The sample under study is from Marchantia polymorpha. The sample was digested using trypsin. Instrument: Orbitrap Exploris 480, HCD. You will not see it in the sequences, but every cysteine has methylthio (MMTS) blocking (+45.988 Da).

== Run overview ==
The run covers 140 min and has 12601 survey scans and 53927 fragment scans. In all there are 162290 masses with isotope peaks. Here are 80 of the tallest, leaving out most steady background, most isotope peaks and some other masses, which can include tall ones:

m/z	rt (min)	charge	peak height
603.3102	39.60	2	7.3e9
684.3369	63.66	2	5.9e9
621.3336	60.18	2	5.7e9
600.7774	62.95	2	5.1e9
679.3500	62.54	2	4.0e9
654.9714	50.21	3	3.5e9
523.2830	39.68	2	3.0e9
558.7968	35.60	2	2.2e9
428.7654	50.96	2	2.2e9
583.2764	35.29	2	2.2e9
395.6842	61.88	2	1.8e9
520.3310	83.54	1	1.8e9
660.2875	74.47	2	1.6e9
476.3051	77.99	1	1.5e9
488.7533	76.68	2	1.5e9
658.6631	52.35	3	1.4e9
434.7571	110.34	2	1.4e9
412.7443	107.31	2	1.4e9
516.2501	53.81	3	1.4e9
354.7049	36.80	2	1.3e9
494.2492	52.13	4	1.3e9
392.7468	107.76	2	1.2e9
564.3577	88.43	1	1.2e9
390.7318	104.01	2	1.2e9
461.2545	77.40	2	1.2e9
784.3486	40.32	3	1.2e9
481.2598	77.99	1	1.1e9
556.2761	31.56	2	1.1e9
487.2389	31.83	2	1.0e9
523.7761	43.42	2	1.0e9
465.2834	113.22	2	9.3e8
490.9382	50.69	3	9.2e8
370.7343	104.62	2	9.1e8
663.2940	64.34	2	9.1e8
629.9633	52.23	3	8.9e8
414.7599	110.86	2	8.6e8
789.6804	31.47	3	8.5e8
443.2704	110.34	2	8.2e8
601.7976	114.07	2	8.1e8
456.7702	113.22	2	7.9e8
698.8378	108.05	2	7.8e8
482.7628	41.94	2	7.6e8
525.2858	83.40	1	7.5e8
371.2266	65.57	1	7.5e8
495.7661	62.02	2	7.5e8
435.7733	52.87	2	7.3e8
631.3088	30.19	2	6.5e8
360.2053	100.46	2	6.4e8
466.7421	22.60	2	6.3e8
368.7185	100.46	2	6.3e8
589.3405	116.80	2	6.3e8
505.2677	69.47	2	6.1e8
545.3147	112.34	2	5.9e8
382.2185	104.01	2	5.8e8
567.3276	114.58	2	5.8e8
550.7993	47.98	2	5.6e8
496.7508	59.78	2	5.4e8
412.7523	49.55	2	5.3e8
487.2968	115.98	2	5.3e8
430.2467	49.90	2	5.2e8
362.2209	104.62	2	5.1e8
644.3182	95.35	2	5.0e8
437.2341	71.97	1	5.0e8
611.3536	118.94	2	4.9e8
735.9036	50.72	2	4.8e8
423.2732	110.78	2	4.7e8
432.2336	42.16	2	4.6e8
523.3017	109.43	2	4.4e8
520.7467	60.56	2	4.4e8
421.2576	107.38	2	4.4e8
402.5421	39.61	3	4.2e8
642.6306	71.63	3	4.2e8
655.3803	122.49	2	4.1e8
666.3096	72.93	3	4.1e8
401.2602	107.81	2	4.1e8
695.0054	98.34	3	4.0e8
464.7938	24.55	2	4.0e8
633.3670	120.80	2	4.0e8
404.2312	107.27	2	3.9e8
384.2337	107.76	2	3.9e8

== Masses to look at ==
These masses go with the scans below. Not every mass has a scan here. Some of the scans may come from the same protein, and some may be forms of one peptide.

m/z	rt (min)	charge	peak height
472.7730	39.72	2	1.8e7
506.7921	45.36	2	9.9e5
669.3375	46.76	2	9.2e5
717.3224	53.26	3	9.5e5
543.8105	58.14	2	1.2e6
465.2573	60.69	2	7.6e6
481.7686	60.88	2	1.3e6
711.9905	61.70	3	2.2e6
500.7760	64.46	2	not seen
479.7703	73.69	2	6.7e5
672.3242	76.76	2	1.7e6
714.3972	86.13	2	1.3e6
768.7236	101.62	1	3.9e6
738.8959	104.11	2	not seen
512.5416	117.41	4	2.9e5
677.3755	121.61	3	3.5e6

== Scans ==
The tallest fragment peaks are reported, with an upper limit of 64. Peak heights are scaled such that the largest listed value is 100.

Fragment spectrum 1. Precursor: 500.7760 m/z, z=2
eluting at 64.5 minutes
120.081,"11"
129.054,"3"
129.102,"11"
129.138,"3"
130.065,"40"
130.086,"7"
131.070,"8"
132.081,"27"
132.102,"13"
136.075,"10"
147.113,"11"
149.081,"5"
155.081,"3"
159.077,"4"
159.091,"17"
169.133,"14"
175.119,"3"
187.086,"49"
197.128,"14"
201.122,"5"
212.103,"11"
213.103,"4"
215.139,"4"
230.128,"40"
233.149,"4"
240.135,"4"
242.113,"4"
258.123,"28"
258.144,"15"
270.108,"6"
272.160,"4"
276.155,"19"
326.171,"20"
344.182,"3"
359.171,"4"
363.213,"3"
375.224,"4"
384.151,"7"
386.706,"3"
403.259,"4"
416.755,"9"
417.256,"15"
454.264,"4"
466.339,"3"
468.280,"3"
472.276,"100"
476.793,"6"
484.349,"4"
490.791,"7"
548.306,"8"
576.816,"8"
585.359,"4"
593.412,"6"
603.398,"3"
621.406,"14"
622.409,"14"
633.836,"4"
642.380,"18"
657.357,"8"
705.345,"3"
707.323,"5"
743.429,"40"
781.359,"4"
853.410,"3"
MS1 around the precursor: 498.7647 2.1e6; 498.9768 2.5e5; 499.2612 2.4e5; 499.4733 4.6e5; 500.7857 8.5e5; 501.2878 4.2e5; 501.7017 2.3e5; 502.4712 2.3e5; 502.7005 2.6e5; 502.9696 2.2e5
Peak annotations:
- 147.113: y1
- 276.155: y2
- 375.224: y3
- 472.276: y4
- 585.359: y5
- 642.380: y6
- 743.429: y7
- 258.123: b2
- 359.171: b3
- 129.102: y1-H2O
- 130.086: y1-NH3
- 258.144: y2-H2O
- 454.264: y4-H2O
- 363.213: y7-H2O 2+
- 230.128: a2
- 159.077: int. TG
- 169.133: int. PV-CO
- 197.128: int. PV
- 272.160: int. TGI
- 326.171: int. PVE
- 159.091: immonium W
Suggested sequence: AWTGIPVEK (firm)
Source protein: Clp R domain-containing protein (Mp_1g02560, A0AAF6AKR9)

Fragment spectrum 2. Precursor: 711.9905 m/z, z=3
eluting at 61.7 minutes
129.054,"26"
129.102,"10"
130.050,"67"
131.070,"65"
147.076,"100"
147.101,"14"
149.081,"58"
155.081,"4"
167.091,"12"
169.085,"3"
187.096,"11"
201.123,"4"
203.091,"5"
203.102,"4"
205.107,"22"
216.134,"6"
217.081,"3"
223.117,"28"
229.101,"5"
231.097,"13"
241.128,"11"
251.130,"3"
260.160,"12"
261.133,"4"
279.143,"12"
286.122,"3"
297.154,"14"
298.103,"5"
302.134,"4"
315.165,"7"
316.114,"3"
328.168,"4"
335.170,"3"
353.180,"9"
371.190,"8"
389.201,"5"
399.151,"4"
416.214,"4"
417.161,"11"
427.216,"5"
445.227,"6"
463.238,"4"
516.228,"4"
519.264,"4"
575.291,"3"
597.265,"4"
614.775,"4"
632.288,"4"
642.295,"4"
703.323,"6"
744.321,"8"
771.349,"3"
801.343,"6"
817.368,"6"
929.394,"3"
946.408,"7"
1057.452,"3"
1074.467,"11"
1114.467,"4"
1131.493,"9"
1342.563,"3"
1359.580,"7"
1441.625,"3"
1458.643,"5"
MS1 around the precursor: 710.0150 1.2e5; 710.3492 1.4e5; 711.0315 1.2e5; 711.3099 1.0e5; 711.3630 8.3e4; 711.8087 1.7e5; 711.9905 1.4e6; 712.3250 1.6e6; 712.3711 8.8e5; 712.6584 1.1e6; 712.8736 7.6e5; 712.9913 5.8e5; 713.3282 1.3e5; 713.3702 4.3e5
Peak annotations:
- 147.076: y1
- 260.160: y2
- 216.134: b2
- 416.214: b4
- 632.288: b6
- 703.323: b7
- 817.368: b8
- 946.408: b9
- 1074.467: b10
- 1131.493: b11
- 614.775: b12 2+
- 1359.580: b13
- 1458.643: b14
- 130.050: y1-NH3
- 1114.467: b11-NH3
- 1342.563: b13-NH3
- 1441.625: b14-NH3
- 771.349: b15-H2O 2+
- 286.122: int. GPM
- 298.103: int. EAD-H2O
- 302.134: int. TEA
- 316.114: int. EAD
- 328.168: int. PMV
- 417.161: int. AESE
Suggested sequence: SKAESEANEQGPMVTEADIQ (firm)
Source protein: Clp R domain-containing protein (Mp_1g02560, A0AAF6AKR9)

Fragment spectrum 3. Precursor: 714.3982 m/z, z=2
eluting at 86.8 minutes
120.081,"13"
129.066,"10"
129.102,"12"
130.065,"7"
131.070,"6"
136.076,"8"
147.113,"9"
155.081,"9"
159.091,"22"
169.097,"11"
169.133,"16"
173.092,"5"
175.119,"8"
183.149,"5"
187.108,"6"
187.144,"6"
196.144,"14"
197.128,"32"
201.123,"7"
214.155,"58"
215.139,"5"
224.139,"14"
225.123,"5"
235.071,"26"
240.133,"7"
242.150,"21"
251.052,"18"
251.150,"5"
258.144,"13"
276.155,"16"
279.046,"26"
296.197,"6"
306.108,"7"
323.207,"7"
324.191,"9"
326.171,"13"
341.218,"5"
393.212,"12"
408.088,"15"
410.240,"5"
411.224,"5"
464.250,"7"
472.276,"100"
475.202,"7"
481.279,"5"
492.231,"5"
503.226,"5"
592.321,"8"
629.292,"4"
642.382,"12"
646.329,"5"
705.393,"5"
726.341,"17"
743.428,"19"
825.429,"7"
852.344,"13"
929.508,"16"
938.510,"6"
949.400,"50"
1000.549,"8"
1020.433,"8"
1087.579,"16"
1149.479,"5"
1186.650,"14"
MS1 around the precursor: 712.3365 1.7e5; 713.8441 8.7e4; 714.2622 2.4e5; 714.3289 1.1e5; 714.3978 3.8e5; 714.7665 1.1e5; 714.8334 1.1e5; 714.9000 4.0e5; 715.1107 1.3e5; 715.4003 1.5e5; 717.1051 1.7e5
Against scan 1, the neutral mass is about 427.24 Da heavier. Shared peaks include scan 1's y1, y2, y4, y6 and y7.
Peak annotations:
- 147.113: y1
- 276.155: y2
- 472.276: y4
- 642.382: y6
- 743.428: y7
- 929.508: y8
- 1000.549: y9
- 1087.579: y10
- 1186.650: y11
- 242.150: b2
- 341.218: b3
- 129.102: y1-H2O
- 258.144: y2-H2O
- 224.139: b2-H2O
- 225.123: b2-NH3
- 323.207: b3-H2O
- 324.191: b3-NH3
- 410.240: b4-H2O
- 411.224: b4-NH3
- 481.279: b5-H2O
- 825.429: b8-H2O
- 938.510: b9-H2O
- 214.155: a2
- 705.393: prec-H2O 2+
- 169.097: int. VS-H2O
- 169.133: int. PV-CO
- 187.108: int. VS
- 197.128: int. PV
- 326.171: int. PVE
- 159.091: immonium W
Suggested sequence: QIVSAWTGIPVEK (firm)
Source protein: Clp R domain-containing protein (Mp_1g02560, A0AAF6AKR9)

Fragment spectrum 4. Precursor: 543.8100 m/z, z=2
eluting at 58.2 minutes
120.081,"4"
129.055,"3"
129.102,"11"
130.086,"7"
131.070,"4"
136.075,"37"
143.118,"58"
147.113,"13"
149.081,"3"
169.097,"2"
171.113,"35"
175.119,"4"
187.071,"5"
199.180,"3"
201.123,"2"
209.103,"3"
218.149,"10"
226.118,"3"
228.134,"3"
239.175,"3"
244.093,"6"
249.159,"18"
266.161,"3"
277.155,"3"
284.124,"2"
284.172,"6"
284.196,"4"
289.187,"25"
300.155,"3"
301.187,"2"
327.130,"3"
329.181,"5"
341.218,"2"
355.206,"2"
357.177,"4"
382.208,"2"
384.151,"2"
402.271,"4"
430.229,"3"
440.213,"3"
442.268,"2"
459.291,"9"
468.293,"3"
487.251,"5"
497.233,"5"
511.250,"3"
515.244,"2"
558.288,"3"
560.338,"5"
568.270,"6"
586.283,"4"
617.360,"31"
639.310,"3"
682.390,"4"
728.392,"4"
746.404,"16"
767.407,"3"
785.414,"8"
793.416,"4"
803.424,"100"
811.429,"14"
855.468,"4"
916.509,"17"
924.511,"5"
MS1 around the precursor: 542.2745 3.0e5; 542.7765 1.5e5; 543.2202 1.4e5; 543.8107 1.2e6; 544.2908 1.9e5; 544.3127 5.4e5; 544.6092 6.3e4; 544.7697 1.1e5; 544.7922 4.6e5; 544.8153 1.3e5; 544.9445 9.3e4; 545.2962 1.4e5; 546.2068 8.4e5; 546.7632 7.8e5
Peak annotations:
- 147.113: y1
- 218.149: y2
- 289.187: y3
- 402.271: y4
- 459.291: y5
- 560.338: y6
- 617.360: y7
- 746.404: y8
- 803.424: y9
- 916.509: y10
- 171.113: b2
- 284.196: b3
- 341.218: b4
- 129.102: y1-H2O
- 130.086: y1-NH3
- 201.123: y2-NH3
- 442.268: y5-NH3
- 728.392: y8-H2O
- 785.414: y9-H2O
- 143.118: a2
- 187.071: int. GE
- 244.093: int. GEG
- 300.155: int. IGE
- 329.181: int. GTGI
- 357.177: int. IGEG
Suggested sequence: GLIGEGTGIAAK (firm)
Source protein: Clp R domain-containing protein (Mp_1g02560, A0AAF6AKR9)

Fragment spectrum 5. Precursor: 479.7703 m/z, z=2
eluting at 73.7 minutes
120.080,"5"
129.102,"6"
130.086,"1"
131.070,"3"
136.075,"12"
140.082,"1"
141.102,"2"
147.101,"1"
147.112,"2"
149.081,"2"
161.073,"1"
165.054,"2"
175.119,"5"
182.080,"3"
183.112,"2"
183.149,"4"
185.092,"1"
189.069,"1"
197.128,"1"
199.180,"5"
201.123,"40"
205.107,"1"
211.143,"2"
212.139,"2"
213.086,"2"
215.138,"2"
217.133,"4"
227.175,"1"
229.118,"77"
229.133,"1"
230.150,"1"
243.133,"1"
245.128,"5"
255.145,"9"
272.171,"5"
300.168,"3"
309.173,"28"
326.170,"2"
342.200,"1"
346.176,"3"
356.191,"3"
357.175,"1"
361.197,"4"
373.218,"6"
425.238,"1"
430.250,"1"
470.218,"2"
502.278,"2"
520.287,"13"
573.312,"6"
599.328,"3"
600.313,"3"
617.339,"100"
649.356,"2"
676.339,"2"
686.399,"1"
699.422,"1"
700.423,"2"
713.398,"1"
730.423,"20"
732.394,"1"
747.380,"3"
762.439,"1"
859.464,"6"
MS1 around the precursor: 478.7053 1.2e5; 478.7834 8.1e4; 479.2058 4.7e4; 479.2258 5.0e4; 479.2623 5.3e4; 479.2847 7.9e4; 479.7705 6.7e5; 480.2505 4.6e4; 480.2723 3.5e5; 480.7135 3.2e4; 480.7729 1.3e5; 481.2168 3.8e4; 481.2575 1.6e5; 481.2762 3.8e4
Peak annotations:
- 175.119: y1
- 272.171: y2
- 373.218: y3
- 520.287: y4
- 617.339: y5
- 309.173: y5 2+
- 730.423: y6
- 859.464: y7
- 229.118: b2
- 342.200: b3
- 255.145: y2-NH3
- 356.191: y3-NH3
- 502.278: y4-H2O
- 599.328: y5-H2O
- 600.313: y5-NH3
- 300.168: y5-H2O 2+
- 713.398: y6-NH3
- 201.123: a2
- 183.149: int. IP-CO
- 211.143: int. IP
- 215.138: int. EI-CO
- 217.133: int. PF-CO
- 243.133: int. EI
- 245.128: int. PF
- 346.176: int. PFT
- 120.080: immonium F
Suggested sequence: VEIPFTPR (firm)
Source protein: Clp R domain-containing protein (Mp_1g02560, A0AAF6AKR9)

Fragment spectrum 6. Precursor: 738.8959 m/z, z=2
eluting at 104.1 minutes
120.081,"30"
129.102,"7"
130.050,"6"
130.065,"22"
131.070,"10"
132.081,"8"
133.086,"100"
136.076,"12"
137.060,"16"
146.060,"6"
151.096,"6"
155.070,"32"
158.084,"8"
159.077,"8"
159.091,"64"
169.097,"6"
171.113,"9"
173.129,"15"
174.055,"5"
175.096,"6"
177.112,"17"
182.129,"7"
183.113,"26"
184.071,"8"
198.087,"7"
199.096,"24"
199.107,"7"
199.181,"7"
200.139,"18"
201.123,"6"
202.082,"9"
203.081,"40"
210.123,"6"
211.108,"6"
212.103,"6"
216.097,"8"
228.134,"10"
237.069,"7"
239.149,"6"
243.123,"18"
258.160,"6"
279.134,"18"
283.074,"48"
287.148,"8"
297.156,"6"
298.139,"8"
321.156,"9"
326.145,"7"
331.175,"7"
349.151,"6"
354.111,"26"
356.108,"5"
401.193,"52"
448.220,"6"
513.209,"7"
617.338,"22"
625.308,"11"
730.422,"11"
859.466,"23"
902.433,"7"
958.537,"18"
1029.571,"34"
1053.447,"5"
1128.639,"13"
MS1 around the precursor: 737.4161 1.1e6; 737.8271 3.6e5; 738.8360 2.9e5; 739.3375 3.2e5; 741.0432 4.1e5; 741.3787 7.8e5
Against scan 5, the neutral mass is about 518.25 Da heavier. Recurring here: that scan's y5, y6 and y7.
Peak annotations:
- 617.338: y5
- 730.422: y6
- 859.466: y7
- 958.537: y8
- 1029.571: y9
- 1128.639: y10
- 202.082: b3
- 349.151: b4
- 448.220: b5
- 184.071: b3-H2O
- 321.156: a4
- 120.081: immonium F
Suggested sequence: GSGFVAVEIPFTPR (firm)
Source protein: Clp R domain-containing protein (Mp_1g02560, A0AAF6AKR9)

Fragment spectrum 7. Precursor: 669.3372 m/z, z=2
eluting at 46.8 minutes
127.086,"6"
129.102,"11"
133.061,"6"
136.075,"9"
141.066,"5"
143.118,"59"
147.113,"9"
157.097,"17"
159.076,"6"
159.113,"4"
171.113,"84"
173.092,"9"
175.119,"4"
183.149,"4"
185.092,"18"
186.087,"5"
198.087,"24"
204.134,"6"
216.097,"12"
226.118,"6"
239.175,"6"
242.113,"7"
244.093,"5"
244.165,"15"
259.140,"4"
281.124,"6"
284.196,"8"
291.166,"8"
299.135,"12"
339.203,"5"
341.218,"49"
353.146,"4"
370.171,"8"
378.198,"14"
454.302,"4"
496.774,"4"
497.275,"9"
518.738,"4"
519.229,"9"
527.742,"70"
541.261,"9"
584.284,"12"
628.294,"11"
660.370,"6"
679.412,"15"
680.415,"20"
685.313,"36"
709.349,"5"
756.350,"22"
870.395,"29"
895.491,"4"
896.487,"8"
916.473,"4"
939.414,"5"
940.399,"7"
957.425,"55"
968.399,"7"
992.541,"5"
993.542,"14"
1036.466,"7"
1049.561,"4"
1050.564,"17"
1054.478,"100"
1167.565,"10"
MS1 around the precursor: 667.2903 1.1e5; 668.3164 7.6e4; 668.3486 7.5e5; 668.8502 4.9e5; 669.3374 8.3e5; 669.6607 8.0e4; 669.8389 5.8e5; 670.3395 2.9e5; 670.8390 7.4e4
Peak annotations:
- 147.113: y1
- 204.134: y2
- 291.166: y3
- 378.198: y4
- 541.261: y5
- 628.294: y6
- 685.313: y7
- 756.350: y8
- 870.395: y9
- 957.425: y10
- 1054.478: y11
- 527.742: y11 2+
- 1167.565: y12
- 584.284: y12 2+
- 171.113: b2
- 284.196: b3
- 129.102: y1-H2O
- 939.414: y10-H2O
- 940.399: y10-NH3
- 1036.466: y11-H2O
- 518.738: y11-H2O 2+
- 519.229: y11-NH3 2+
- 143.118: a2
- 157.097: int. PS-CO
- 185.092: int. PS
- 186.087: int. NA
- 198.087: int. AGS-H2O
- 216.097: int. AGS
- 281.124: int. PSN-H2O
- 299.135: int. PSN
- 370.171: int. PSNA
- 136.075: immonium Y
Suggested sequence: AVLPSNAGSYSSGK (firm)
Source protein: Microtubule-associated protein RP/EB family member 1C (Mp_3g01400, A0AAF6AWA9)

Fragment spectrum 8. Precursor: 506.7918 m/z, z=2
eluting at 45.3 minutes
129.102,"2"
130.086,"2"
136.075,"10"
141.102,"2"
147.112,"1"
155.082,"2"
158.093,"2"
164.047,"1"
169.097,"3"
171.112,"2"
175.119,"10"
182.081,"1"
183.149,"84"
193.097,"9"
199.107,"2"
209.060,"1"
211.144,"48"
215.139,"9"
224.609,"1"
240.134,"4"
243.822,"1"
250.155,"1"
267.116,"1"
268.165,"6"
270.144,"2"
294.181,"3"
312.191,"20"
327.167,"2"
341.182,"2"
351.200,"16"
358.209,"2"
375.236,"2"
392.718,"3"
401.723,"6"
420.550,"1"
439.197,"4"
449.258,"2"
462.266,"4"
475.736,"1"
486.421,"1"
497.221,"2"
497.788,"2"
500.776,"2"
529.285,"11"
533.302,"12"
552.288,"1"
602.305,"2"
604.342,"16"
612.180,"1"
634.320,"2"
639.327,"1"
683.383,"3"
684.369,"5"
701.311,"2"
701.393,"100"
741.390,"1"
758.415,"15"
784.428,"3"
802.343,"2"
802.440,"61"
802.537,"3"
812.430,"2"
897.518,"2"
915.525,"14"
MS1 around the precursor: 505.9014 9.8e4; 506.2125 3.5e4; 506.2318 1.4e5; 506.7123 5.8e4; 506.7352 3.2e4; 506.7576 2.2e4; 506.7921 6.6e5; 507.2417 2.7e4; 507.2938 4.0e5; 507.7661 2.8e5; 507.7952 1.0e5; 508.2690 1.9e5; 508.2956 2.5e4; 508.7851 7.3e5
Peak annotations:
- 175.119: y1
- 375.236: y3
- 462.266: y4
- 533.302: y5
- 604.342: y6
- 701.393: y7
- 351.200: y7 2+
- 802.440: y8
- 401.723: y8 2+
- 915.525: y9
- 211.144: b2
- 312.191: b3
- 158.093: y1-NH3
- 358.209: y3-NH3
- 683.383: y7-H2O
- 684.369: y7-NH3
- 784.428: y8-H2O
- 392.718: y8-H2O 2+
- 897.518: y9-H2O
- 449.258: y9-H2O 2+
- 294.181: b3-H2O
- 183.149: a2
- 497.788: prec-H2O 2+
- 141.102: int. PA-CO
- 169.097: int. PA
- 171.112: int. TP-CO
- 199.107: int. TP
- 215.139: int. IT
- 240.134: int. PAA
- 270.144: int. TPA
- 327.167: int. PAAS
- 341.182: int. TPAA
Suggested sequence: PITPAASSLR (firm)
Source protein: Microtubule-associated protein RP/EB family member 1C (Mp_3g01400, A0AAF6AWA9)

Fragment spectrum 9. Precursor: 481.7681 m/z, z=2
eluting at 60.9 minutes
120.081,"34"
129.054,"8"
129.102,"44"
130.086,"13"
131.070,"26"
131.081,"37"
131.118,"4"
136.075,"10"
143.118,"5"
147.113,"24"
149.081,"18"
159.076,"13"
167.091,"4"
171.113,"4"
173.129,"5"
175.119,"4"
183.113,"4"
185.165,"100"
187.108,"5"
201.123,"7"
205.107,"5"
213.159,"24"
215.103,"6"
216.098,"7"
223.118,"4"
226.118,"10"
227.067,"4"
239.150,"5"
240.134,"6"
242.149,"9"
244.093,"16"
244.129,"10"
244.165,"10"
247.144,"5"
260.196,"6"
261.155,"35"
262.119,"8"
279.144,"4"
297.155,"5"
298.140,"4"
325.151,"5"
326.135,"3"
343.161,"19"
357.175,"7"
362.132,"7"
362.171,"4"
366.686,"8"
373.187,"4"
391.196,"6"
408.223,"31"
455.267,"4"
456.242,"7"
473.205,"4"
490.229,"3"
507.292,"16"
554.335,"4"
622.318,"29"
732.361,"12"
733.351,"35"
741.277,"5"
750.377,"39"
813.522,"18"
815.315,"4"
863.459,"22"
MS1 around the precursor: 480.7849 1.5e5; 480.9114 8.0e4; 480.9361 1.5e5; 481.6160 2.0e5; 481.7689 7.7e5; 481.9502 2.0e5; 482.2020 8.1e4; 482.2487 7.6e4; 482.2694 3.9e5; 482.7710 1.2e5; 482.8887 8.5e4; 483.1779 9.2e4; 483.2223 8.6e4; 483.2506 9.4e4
Peak annotations:
- 147.113: y1
- 261.155: y2
- 408.223: y3
- 507.292: y4
- 622.318: y5
- 750.377: y6
- 863.459: y7
- 213.159: b2
- 456.242: b4
- 129.102: y1-H2O
- 130.086: y1-NH3
- 244.129: y2-NH3
- 391.196: y3-NH3
- 732.361: y6-H2O
- 733.351: y6-NH3
- 366.686: y6-H2O 2+
- 185.165: a2
- 187.108: int. DV-CO
- 215.103: int. DV
- 216.098: int. QD-CO
- 242.149: int. LQ
- 244.093: int. QD
- 247.144: int. VF
- 262.119: int. FN
- 343.161: int. QDV
- 357.175: int. LQD
- 362.171: int. DVF
- 490.229: int. QDVF
- 120.081: immonium F
Suggested sequence: VLQDVFNK (firm)
Source protein: Microtubule-associated protein RP/EB family member 1C (Mp_3g01400, A0AAF6AWA9)

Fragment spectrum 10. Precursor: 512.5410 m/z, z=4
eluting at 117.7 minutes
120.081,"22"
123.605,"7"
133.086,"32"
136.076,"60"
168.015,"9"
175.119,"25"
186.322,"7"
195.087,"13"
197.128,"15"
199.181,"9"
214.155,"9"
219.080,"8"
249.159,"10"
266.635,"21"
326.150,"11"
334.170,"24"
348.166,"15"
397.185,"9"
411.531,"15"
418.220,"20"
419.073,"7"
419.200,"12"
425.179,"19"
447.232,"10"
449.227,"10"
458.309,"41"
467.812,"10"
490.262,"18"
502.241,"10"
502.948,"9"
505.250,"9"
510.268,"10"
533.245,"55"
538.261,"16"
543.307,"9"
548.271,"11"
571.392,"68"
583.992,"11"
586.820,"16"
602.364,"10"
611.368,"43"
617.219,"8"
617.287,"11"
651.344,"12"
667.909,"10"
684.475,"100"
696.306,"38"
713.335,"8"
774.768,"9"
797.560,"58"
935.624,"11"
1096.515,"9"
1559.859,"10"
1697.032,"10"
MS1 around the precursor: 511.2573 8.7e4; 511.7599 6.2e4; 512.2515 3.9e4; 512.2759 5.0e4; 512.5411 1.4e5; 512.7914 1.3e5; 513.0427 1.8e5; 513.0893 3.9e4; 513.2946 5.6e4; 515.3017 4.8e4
Peak annotations:
- 175.119: y1
- 458.309: y4
- 571.392: y5
- 684.475: y6
- 797.560: y7
- 467.812: y8 2+
- 611.368: y11 2+
- 667.909: y12 2+
- 713.335: b6
- 602.364: y11-H2O 2+
- 418.220: b4-H2O
- 419.200: b4-NH3
- 533.245: b5-NH3
- 266.635: b5-H2O 2+
- 696.306: b6-NH3
- 348.166: b6-H2O 2+
- 617.287: b11-NH3 2+
- 214.155: a2
- 195.087: int. GH
- 425.179: int. GTEH
- 136.076: immonium Y
Suggested sequence: QLGHNYIGTEHLLLGLLR (good)
Source protein: Clp R domain-containing protein (Mp_1g02560, A0AAF6AKR9)

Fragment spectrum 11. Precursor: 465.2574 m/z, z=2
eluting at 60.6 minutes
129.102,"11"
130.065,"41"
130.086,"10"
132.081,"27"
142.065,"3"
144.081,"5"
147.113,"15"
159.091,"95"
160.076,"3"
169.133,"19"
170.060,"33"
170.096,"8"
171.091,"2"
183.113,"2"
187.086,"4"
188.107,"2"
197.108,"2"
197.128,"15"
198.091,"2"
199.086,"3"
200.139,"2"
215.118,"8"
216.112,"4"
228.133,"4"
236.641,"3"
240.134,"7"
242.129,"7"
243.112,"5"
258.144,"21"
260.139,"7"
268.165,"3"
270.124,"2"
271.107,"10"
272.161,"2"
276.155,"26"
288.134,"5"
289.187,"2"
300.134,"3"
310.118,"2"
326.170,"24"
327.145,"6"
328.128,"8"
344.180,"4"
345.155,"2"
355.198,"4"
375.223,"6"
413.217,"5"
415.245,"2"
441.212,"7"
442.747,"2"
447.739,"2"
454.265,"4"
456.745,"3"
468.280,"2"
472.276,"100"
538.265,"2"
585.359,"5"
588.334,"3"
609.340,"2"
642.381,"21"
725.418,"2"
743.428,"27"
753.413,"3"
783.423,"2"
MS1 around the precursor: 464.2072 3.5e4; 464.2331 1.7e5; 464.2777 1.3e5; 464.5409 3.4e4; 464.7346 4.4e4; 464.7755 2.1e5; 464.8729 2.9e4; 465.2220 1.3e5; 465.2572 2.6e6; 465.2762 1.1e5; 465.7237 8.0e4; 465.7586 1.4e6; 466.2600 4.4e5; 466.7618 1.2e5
Compared with scan 1, the neutral mass is about 71.04 Da lighter. The peaks in common include that scan's y1, y2, y3, y4, y5, y6 and y7. Moved by the same mass: scan 1's b3 to 288.134 (b2 here).
Peak annotations:
- 147.113: y1
- 276.155: y2
- 375.223: y3
- 472.276: y4
- 236.641: y4 2+
- 585.359: y5
- 642.381: y6
- 743.428: y7
- 288.134: b2
- 345.155: b3
- 129.102: y1-H2O
- 130.086: y1-NH3
- 258.144: y2-H2O
- 454.265: y4-H2O
- 725.418: y7-H2O
- 270.124: b2-H2O
- 327.145: b3-H2O
- 260.139: a2
- 456.745: prec-NH3 2+
- 169.133: int. PV-CO
- 197.128: int. PV
- 268.165: int. GIP
- 272.161: int. TGI
- 326.170: int. PVE
- 159.091: immonium W
Suggested sequence: WTGIPVEK (firm)
Source protein: Clp R domain-containing protein (Mp_1g02560, A0AAF6AKR9)

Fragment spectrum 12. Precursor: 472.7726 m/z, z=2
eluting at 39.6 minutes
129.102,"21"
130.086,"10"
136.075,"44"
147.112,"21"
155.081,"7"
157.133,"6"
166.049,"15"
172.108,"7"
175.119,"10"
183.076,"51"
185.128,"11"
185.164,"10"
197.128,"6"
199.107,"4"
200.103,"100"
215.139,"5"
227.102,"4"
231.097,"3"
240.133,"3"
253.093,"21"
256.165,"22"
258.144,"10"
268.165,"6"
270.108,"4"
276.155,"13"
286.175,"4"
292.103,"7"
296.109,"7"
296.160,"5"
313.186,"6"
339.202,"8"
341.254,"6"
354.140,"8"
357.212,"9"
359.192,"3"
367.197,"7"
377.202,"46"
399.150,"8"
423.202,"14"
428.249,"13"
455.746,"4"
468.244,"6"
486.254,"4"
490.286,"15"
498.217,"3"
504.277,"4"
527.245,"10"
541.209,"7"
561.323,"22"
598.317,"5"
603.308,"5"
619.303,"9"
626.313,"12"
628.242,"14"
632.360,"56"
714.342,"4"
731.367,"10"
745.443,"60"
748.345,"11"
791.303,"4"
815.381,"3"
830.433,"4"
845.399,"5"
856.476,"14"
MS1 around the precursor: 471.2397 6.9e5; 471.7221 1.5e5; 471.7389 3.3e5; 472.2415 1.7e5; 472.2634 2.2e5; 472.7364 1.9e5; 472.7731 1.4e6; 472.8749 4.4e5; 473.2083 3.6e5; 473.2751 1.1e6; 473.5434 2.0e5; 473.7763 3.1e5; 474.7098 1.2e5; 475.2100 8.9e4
Peak annotations:
- 147.112: y1
- 276.155: y2
- 377.202: y3
- 490.286: y4
- 561.323: y5
- 632.360: y6
- 745.443: y7
- 200.103: b2
- 313.186: b3
- 129.102: y1-H2O
- 130.086: y1-NH3
- 258.144: y2-H2O
- 359.192: y3-H2O
- 856.476: y8-NH3
- 428.249: y8-H2O 2+
- 183.076: b2-NH3
- 296.160: b3-NH3
- 367.197: b4-NH3
- 172.108: a2
- 157.133: int. IA-CO
- 185.128: int. IA
- 215.139: int. IT
- 231.097: int. TE
- 256.165: int. IAA
- 268.165: int. AIT-H2O
- 286.175: int. AIT
- 357.212: int. AAIT
Suggested sequence: AQIAAITEK (firm)
Source protein: Clp R domain-containing protein (Mp_1g02560, A0AAF6AKR9)
Apparently also in the isolation window: VPEDLTDR, 2+, precursor 472.74. Ions: y1 175.119, b2 197.128, y4 504.277, y5 619.303, y6 748.345, y7 845.399

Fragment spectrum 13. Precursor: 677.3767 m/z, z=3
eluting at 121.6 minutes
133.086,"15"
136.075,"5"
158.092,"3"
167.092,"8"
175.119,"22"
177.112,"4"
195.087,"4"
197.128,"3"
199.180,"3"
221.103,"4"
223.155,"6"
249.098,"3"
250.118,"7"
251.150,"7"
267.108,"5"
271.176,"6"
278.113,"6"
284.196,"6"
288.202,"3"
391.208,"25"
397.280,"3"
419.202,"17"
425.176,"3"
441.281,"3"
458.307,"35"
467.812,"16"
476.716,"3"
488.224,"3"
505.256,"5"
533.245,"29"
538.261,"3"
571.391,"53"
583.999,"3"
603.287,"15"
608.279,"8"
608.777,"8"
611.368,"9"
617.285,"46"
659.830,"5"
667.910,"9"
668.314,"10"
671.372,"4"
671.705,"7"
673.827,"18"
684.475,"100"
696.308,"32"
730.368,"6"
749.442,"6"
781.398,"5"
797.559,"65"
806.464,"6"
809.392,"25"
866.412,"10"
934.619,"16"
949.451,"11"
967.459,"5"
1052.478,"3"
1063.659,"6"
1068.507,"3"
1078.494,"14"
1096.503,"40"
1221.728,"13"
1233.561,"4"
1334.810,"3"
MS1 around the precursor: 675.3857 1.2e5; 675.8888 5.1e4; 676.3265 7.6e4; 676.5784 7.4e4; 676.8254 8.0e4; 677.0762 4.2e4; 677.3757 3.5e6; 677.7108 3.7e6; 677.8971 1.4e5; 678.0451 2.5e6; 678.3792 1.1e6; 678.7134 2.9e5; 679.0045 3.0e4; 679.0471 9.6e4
Relative to scan 10, this peptide measures about 17.03 Da lighter. Recurring here: that scan's y1, y4, y5, y6, y7, y8 2+, y11 2+ and y12 2+. Moved by the same mass: that scan's b6 to 696.308.
Peak annotations:
- 175.119: y1
- 288.202: y2
- 458.307: y4
- 571.391: y5
- 684.475: y6
- 797.559: y7
- 934.619: y8
- 467.812: y8 2+
- 1063.659: y9
- 1221.728: y11
- 611.368: y11 2+
- 1334.810: y12
- 667.910: y12 2+
- 749.442: y13 2+
- 806.464: y14 2+
- 419.202: b4
- 533.245: b5
- 696.308: b6
- 809.392: b7
- 866.412: b8
- 967.459: b9
- 1096.503: b10
- 1233.561: b11
- 617.285: b11 2+
- 673.827: b12 2+
- 730.368: b13 2+
- 158.092: y1-NH3
- 271.176: y2-NH3
- 441.281: y4-NH3
- 949.451: b9-H2O
- 1078.494: b10-H2O
- 608.279: b11-H2O 2+
- 608.777: b11-NH3 2+
- 197.128: a2
- 391.208: a4
- 668.314: a6
- 781.398: a7
- 1068.507: a10
- 671.372: prec-H2O 3+
- 671.705: prec-NH3 3+
- 167.092: int. GH-CO
- 195.087: int. GH
- 223.155: int. HL-CO
- 249.098: int. EH-H2O
- 250.118: int. NY-CO
- 251.150: int. HL
- 267.108: int. EH
- 278.113: int. NY
- 284.196: int. LLG
- 397.280: int. LLLG
- 425.176: int. GTEH
- 136.075: immonium Y
Suggested sequence: (pyro)-QLGHNYIGTEHLLLGLLR (firm)
Source protein: Clp R domain-containing protein (Mp_1g02560, A0AAF6AKR9)

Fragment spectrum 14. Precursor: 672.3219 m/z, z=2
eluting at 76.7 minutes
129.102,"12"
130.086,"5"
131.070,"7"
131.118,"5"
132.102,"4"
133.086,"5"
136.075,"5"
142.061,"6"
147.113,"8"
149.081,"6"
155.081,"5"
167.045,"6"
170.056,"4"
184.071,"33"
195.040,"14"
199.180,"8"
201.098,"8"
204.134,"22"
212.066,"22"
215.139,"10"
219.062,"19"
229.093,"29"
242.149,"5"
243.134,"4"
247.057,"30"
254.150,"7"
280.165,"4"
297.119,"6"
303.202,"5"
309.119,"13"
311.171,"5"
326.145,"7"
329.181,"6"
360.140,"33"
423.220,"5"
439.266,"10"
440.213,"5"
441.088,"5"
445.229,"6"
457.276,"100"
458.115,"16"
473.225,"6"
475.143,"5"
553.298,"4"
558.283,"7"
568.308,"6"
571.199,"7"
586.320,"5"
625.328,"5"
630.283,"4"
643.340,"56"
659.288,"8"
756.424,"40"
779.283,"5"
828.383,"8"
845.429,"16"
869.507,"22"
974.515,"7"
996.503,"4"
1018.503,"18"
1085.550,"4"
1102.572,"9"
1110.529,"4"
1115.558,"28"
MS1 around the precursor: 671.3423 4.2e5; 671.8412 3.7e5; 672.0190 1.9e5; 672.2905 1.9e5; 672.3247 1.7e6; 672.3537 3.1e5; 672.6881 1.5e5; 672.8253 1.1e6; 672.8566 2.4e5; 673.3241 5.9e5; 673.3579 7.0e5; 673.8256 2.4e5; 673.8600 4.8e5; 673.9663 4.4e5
Peak annotations:
- 147.113: y1
- 204.134: y2
- 303.202: y3
- 457.276: y5
- 586.320: y6
- 643.340: y7
- 756.424: y8
- 869.507: y9
- 1018.503: y10
- 1115.558: y11
- 558.283: y11 2+
- 229.093: b2
- 326.145: b3
- 475.143: b4
- 129.102: y1-H2O
- 130.086: y1-NH3
- 568.308: y6-H2O
- 625.328: y7-H2O
- 212.066: b2-NH3
- 309.119: b3-NH3
- 458.115: b4-NH3
- 571.199: b5-NH3
- 201.098: a2
- 155.081: int. PG
- 219.062: int. PC-CO
- 247.057: int. PC
- 254.150: int. PGV
- 311.171: int. PGVG
- 360.140: int. PCL
- 473.225: int. PCLI
- 659.288: int. PCLIGE
Suggested sequence: NNPCLIGEPGVGK (firm)
Source protein: Clp R domain-containing protein (Mp_1g02560, A0AAF6AKR9)

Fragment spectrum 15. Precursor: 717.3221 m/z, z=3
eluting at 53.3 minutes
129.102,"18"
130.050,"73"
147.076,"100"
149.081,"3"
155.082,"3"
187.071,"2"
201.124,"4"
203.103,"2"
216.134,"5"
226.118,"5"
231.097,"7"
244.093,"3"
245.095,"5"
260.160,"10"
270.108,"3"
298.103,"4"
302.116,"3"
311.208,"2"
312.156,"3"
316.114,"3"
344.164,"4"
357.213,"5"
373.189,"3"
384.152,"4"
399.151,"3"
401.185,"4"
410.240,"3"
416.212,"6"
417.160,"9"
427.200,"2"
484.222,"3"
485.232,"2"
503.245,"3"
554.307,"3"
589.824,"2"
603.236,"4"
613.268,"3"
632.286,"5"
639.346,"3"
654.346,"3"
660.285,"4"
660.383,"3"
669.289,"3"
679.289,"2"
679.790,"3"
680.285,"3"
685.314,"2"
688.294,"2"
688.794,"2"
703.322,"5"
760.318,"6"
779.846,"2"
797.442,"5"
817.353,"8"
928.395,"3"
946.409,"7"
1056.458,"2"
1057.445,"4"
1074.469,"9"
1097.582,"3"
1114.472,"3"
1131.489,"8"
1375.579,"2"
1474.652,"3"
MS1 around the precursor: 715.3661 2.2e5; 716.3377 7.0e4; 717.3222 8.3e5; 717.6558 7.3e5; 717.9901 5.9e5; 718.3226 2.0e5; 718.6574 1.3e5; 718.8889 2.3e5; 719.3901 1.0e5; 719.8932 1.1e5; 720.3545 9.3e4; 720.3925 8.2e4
Relative to scan 2, this peptide measures about 15.99 Da heavier. Shared peaks include scan 2's b4, b6, b7, b9, b10, b11, y1 and y2. Shifted by that mass: that scan's b13 to 1375.579, b14 to 1474.652.
Peak annotations:
- 147.076: y1
- 260.160: y2
- 216.134: b2
- 416.212: b4
- 503.245: b5
- 632.286: b6
- 703.322: b7
- 946.409: b9
- 1074.469: b10
- 1131.489: b11
- 1375.579: b13
- 688.294: b13 2+
- 1474.652: b14
- 130.050: y1-NH3
- 485.232: b5-H2O
- 685.314: b7-H2O
- 928.395: b9-H2O
- 1056.458: b10-H2O
- 1057.445: b10-NH3
- 1114.472: b11-NH3
- 679.289: b13-H2O 2+
- 155.082: int. GP
- 187.071: int. AD
- 201.124: int. VT
- 203.103: int. TE-CO
- 231.097: int. TE
- 244.093: int. NE
- 245.095: int. PM(ox)
- 298.103: int. EAD-H2O
- 302.116: int. GPM(ox)
- 316.114: int. EAD
- 344.164: int. PM(ox)V
- 401.185: int. GPM(ox)V
- 417.160: int. AESE
- 679.790: b13-H2O 2+ isotope
- 688.794: b13 2+ isotope
Suggested sequence: SKAESEANEQGPM(ox)VTEADIQ (firm)
Source protein: Clp R domain-containing protein (Mp_1g02560, A0AAF6AKR9)

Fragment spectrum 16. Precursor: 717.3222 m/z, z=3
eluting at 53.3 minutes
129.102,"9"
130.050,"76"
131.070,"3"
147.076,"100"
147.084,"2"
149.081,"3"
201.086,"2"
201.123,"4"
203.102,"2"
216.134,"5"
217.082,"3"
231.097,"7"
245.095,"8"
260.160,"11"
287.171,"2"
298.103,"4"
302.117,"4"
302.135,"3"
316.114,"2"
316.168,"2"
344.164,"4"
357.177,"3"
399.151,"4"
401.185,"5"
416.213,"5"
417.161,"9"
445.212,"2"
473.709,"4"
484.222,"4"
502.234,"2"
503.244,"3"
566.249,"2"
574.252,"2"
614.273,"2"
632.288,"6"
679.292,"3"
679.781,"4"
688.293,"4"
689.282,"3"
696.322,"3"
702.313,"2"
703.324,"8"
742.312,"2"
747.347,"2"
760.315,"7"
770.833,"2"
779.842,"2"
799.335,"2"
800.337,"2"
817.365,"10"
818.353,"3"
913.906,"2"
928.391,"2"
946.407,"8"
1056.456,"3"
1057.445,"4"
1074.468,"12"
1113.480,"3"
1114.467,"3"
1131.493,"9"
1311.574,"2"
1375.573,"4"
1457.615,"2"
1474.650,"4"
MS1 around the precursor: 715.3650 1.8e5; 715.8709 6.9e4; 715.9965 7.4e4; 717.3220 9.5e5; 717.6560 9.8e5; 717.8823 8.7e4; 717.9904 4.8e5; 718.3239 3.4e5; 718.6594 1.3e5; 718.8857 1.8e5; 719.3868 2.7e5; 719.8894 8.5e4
The same precursor as scan 15 and at about the same time. Shared peaks include scan 15's b9, b10, b11, b13, b13 2+, b14, y1 and y2.
Peak annotations:
- 147.076: y1
- 260.160: y2
- 216.134: b2
- 287.171: b3
- 416.213: b4
- 503.244: b5
- 632.288: b6
- 703.324: b7
- 817.365: b8
- 946.407: b9
- 473.709: b9 2+
- 1074.468: b10
- 1131.493: b11
- 566.249: b11 2+
- 1375.573: b13
- 688.293: b13 2+
- 1474.650: b14
- 130.050: y1-NH3
- 357.177: y3-H2O
- 614.273: b6-H2O
- 800.337: b8-NH3
- 928.391: b9-H2O
- 1056.456: b10-H2O
- 1057.445: b10-NH3
- 1113.480: b11-H2O
- 1114.467: b11-NH3
- 1311.574: b13-CH4SO
- 679.292: b13-H2O 2+
- 679.781: b13-NH3 2+
- 1457.615: b14-NH3
- 779.842: b15-NH3 2+
- 201.086: int. AE
- 201.123: int. VT
- 203.102: int. TE-CO
- 217.082: int. ES
- 231.097: int. TE
- 245.095: int. PM(ox)
- 298.103: int. EAD-H2O
- 302.117: int. GPM(ox)
- 302.135: int. TEA
- 316.114: int. EAD
- 344.164: int. PM(ox)V
- 401.185: int. GPM(ox)V
- 417.161: int. AESE
- 445.212: int. PM(ox)VT
- 574.252: int. PM(ox)VTE
Suggested sequence: SKAESEANEQGPM(ox)VTEADIQ (firm)
Source protein: Clp R domain-containing protein (Mp_1g02560, A0AAF6AKR9)

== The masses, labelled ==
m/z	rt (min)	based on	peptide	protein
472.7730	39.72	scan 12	AQIAAITEK	Clp R domain-containing protein (A0AAF6AKR9)
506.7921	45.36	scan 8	PITPAASSLR	Microtubule-associated protein RP/EB family member 1C (A0AAF6AWA9)
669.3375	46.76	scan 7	AVLPSNAGSYSSGK	Microtubule-associated protein RP/EB family member 1C (A0AAF6AWA9)
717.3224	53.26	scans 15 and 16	SKAESEANEQGPM(ox)VTEADIQ	Clp R domain-containing protein (A0AAF6AKR9)
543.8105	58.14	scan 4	GLIGEGTGIAAK	Clp R domain-containing protein (A0AAF6AKR9)
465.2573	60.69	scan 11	WTGIPVEK	Clp R domain-containing protein (A0AAF6AKR9)
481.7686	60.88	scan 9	VLQDVFNK	Microtubule-associated protein RP/EB family member 1C (A0AAF6AWA9)
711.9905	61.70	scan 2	SKAESEANEQGPMVTEADIQ	Clp R domain-containing protein (A0AAF6AKR9)
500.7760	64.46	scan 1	AWTGIPVEK	Clp R domain-containing protein (A0AAF6AKR9)
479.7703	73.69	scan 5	VEIPFTPR	Clp R domain-containing protein (A0AAF6AKR9)
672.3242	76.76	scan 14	NNPCLIGEPGVGK	Clp R domain-containing protein (A0AAF6AKR9)
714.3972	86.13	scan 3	QIVSAWTGIPVEK	Clp R domain-containing protein (A0AAF6AKR9)
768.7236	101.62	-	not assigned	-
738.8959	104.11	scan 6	GSGFVAVEIPFTPR	Clp R domain-containing protein (A0AAF6AKR9)
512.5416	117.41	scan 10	QLGHNYIGTEHLLLGLLR	Clp R domain-containing protein (A0AAF6AKR9)
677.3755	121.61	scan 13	(pyro)-QLGHNYIGTEHLLLGLLR	Clp R domain-containing protein (A0AAF6AKR9)

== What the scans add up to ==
- Scans 1, 2, 3, 4, 5, 6, 10, 11, 12, 13, 14, 15 and 16: 10 peptides of Clp R domain-containing protein (Mp_1g02560, A0AAF6AKR9). These scans cover residues 140-151, 174-187, 201-218, 308-320, 557-565 and 570-602 of its 940 residues.
- Scans 7, 8 and 9: 3 peptides of Microtubule-associated protein RP/EB family member 1C (Mp_3g01400, A0AAF6AWA9). These scans cover residues 77-84, 144-157 and 164-173 of its 357 residues.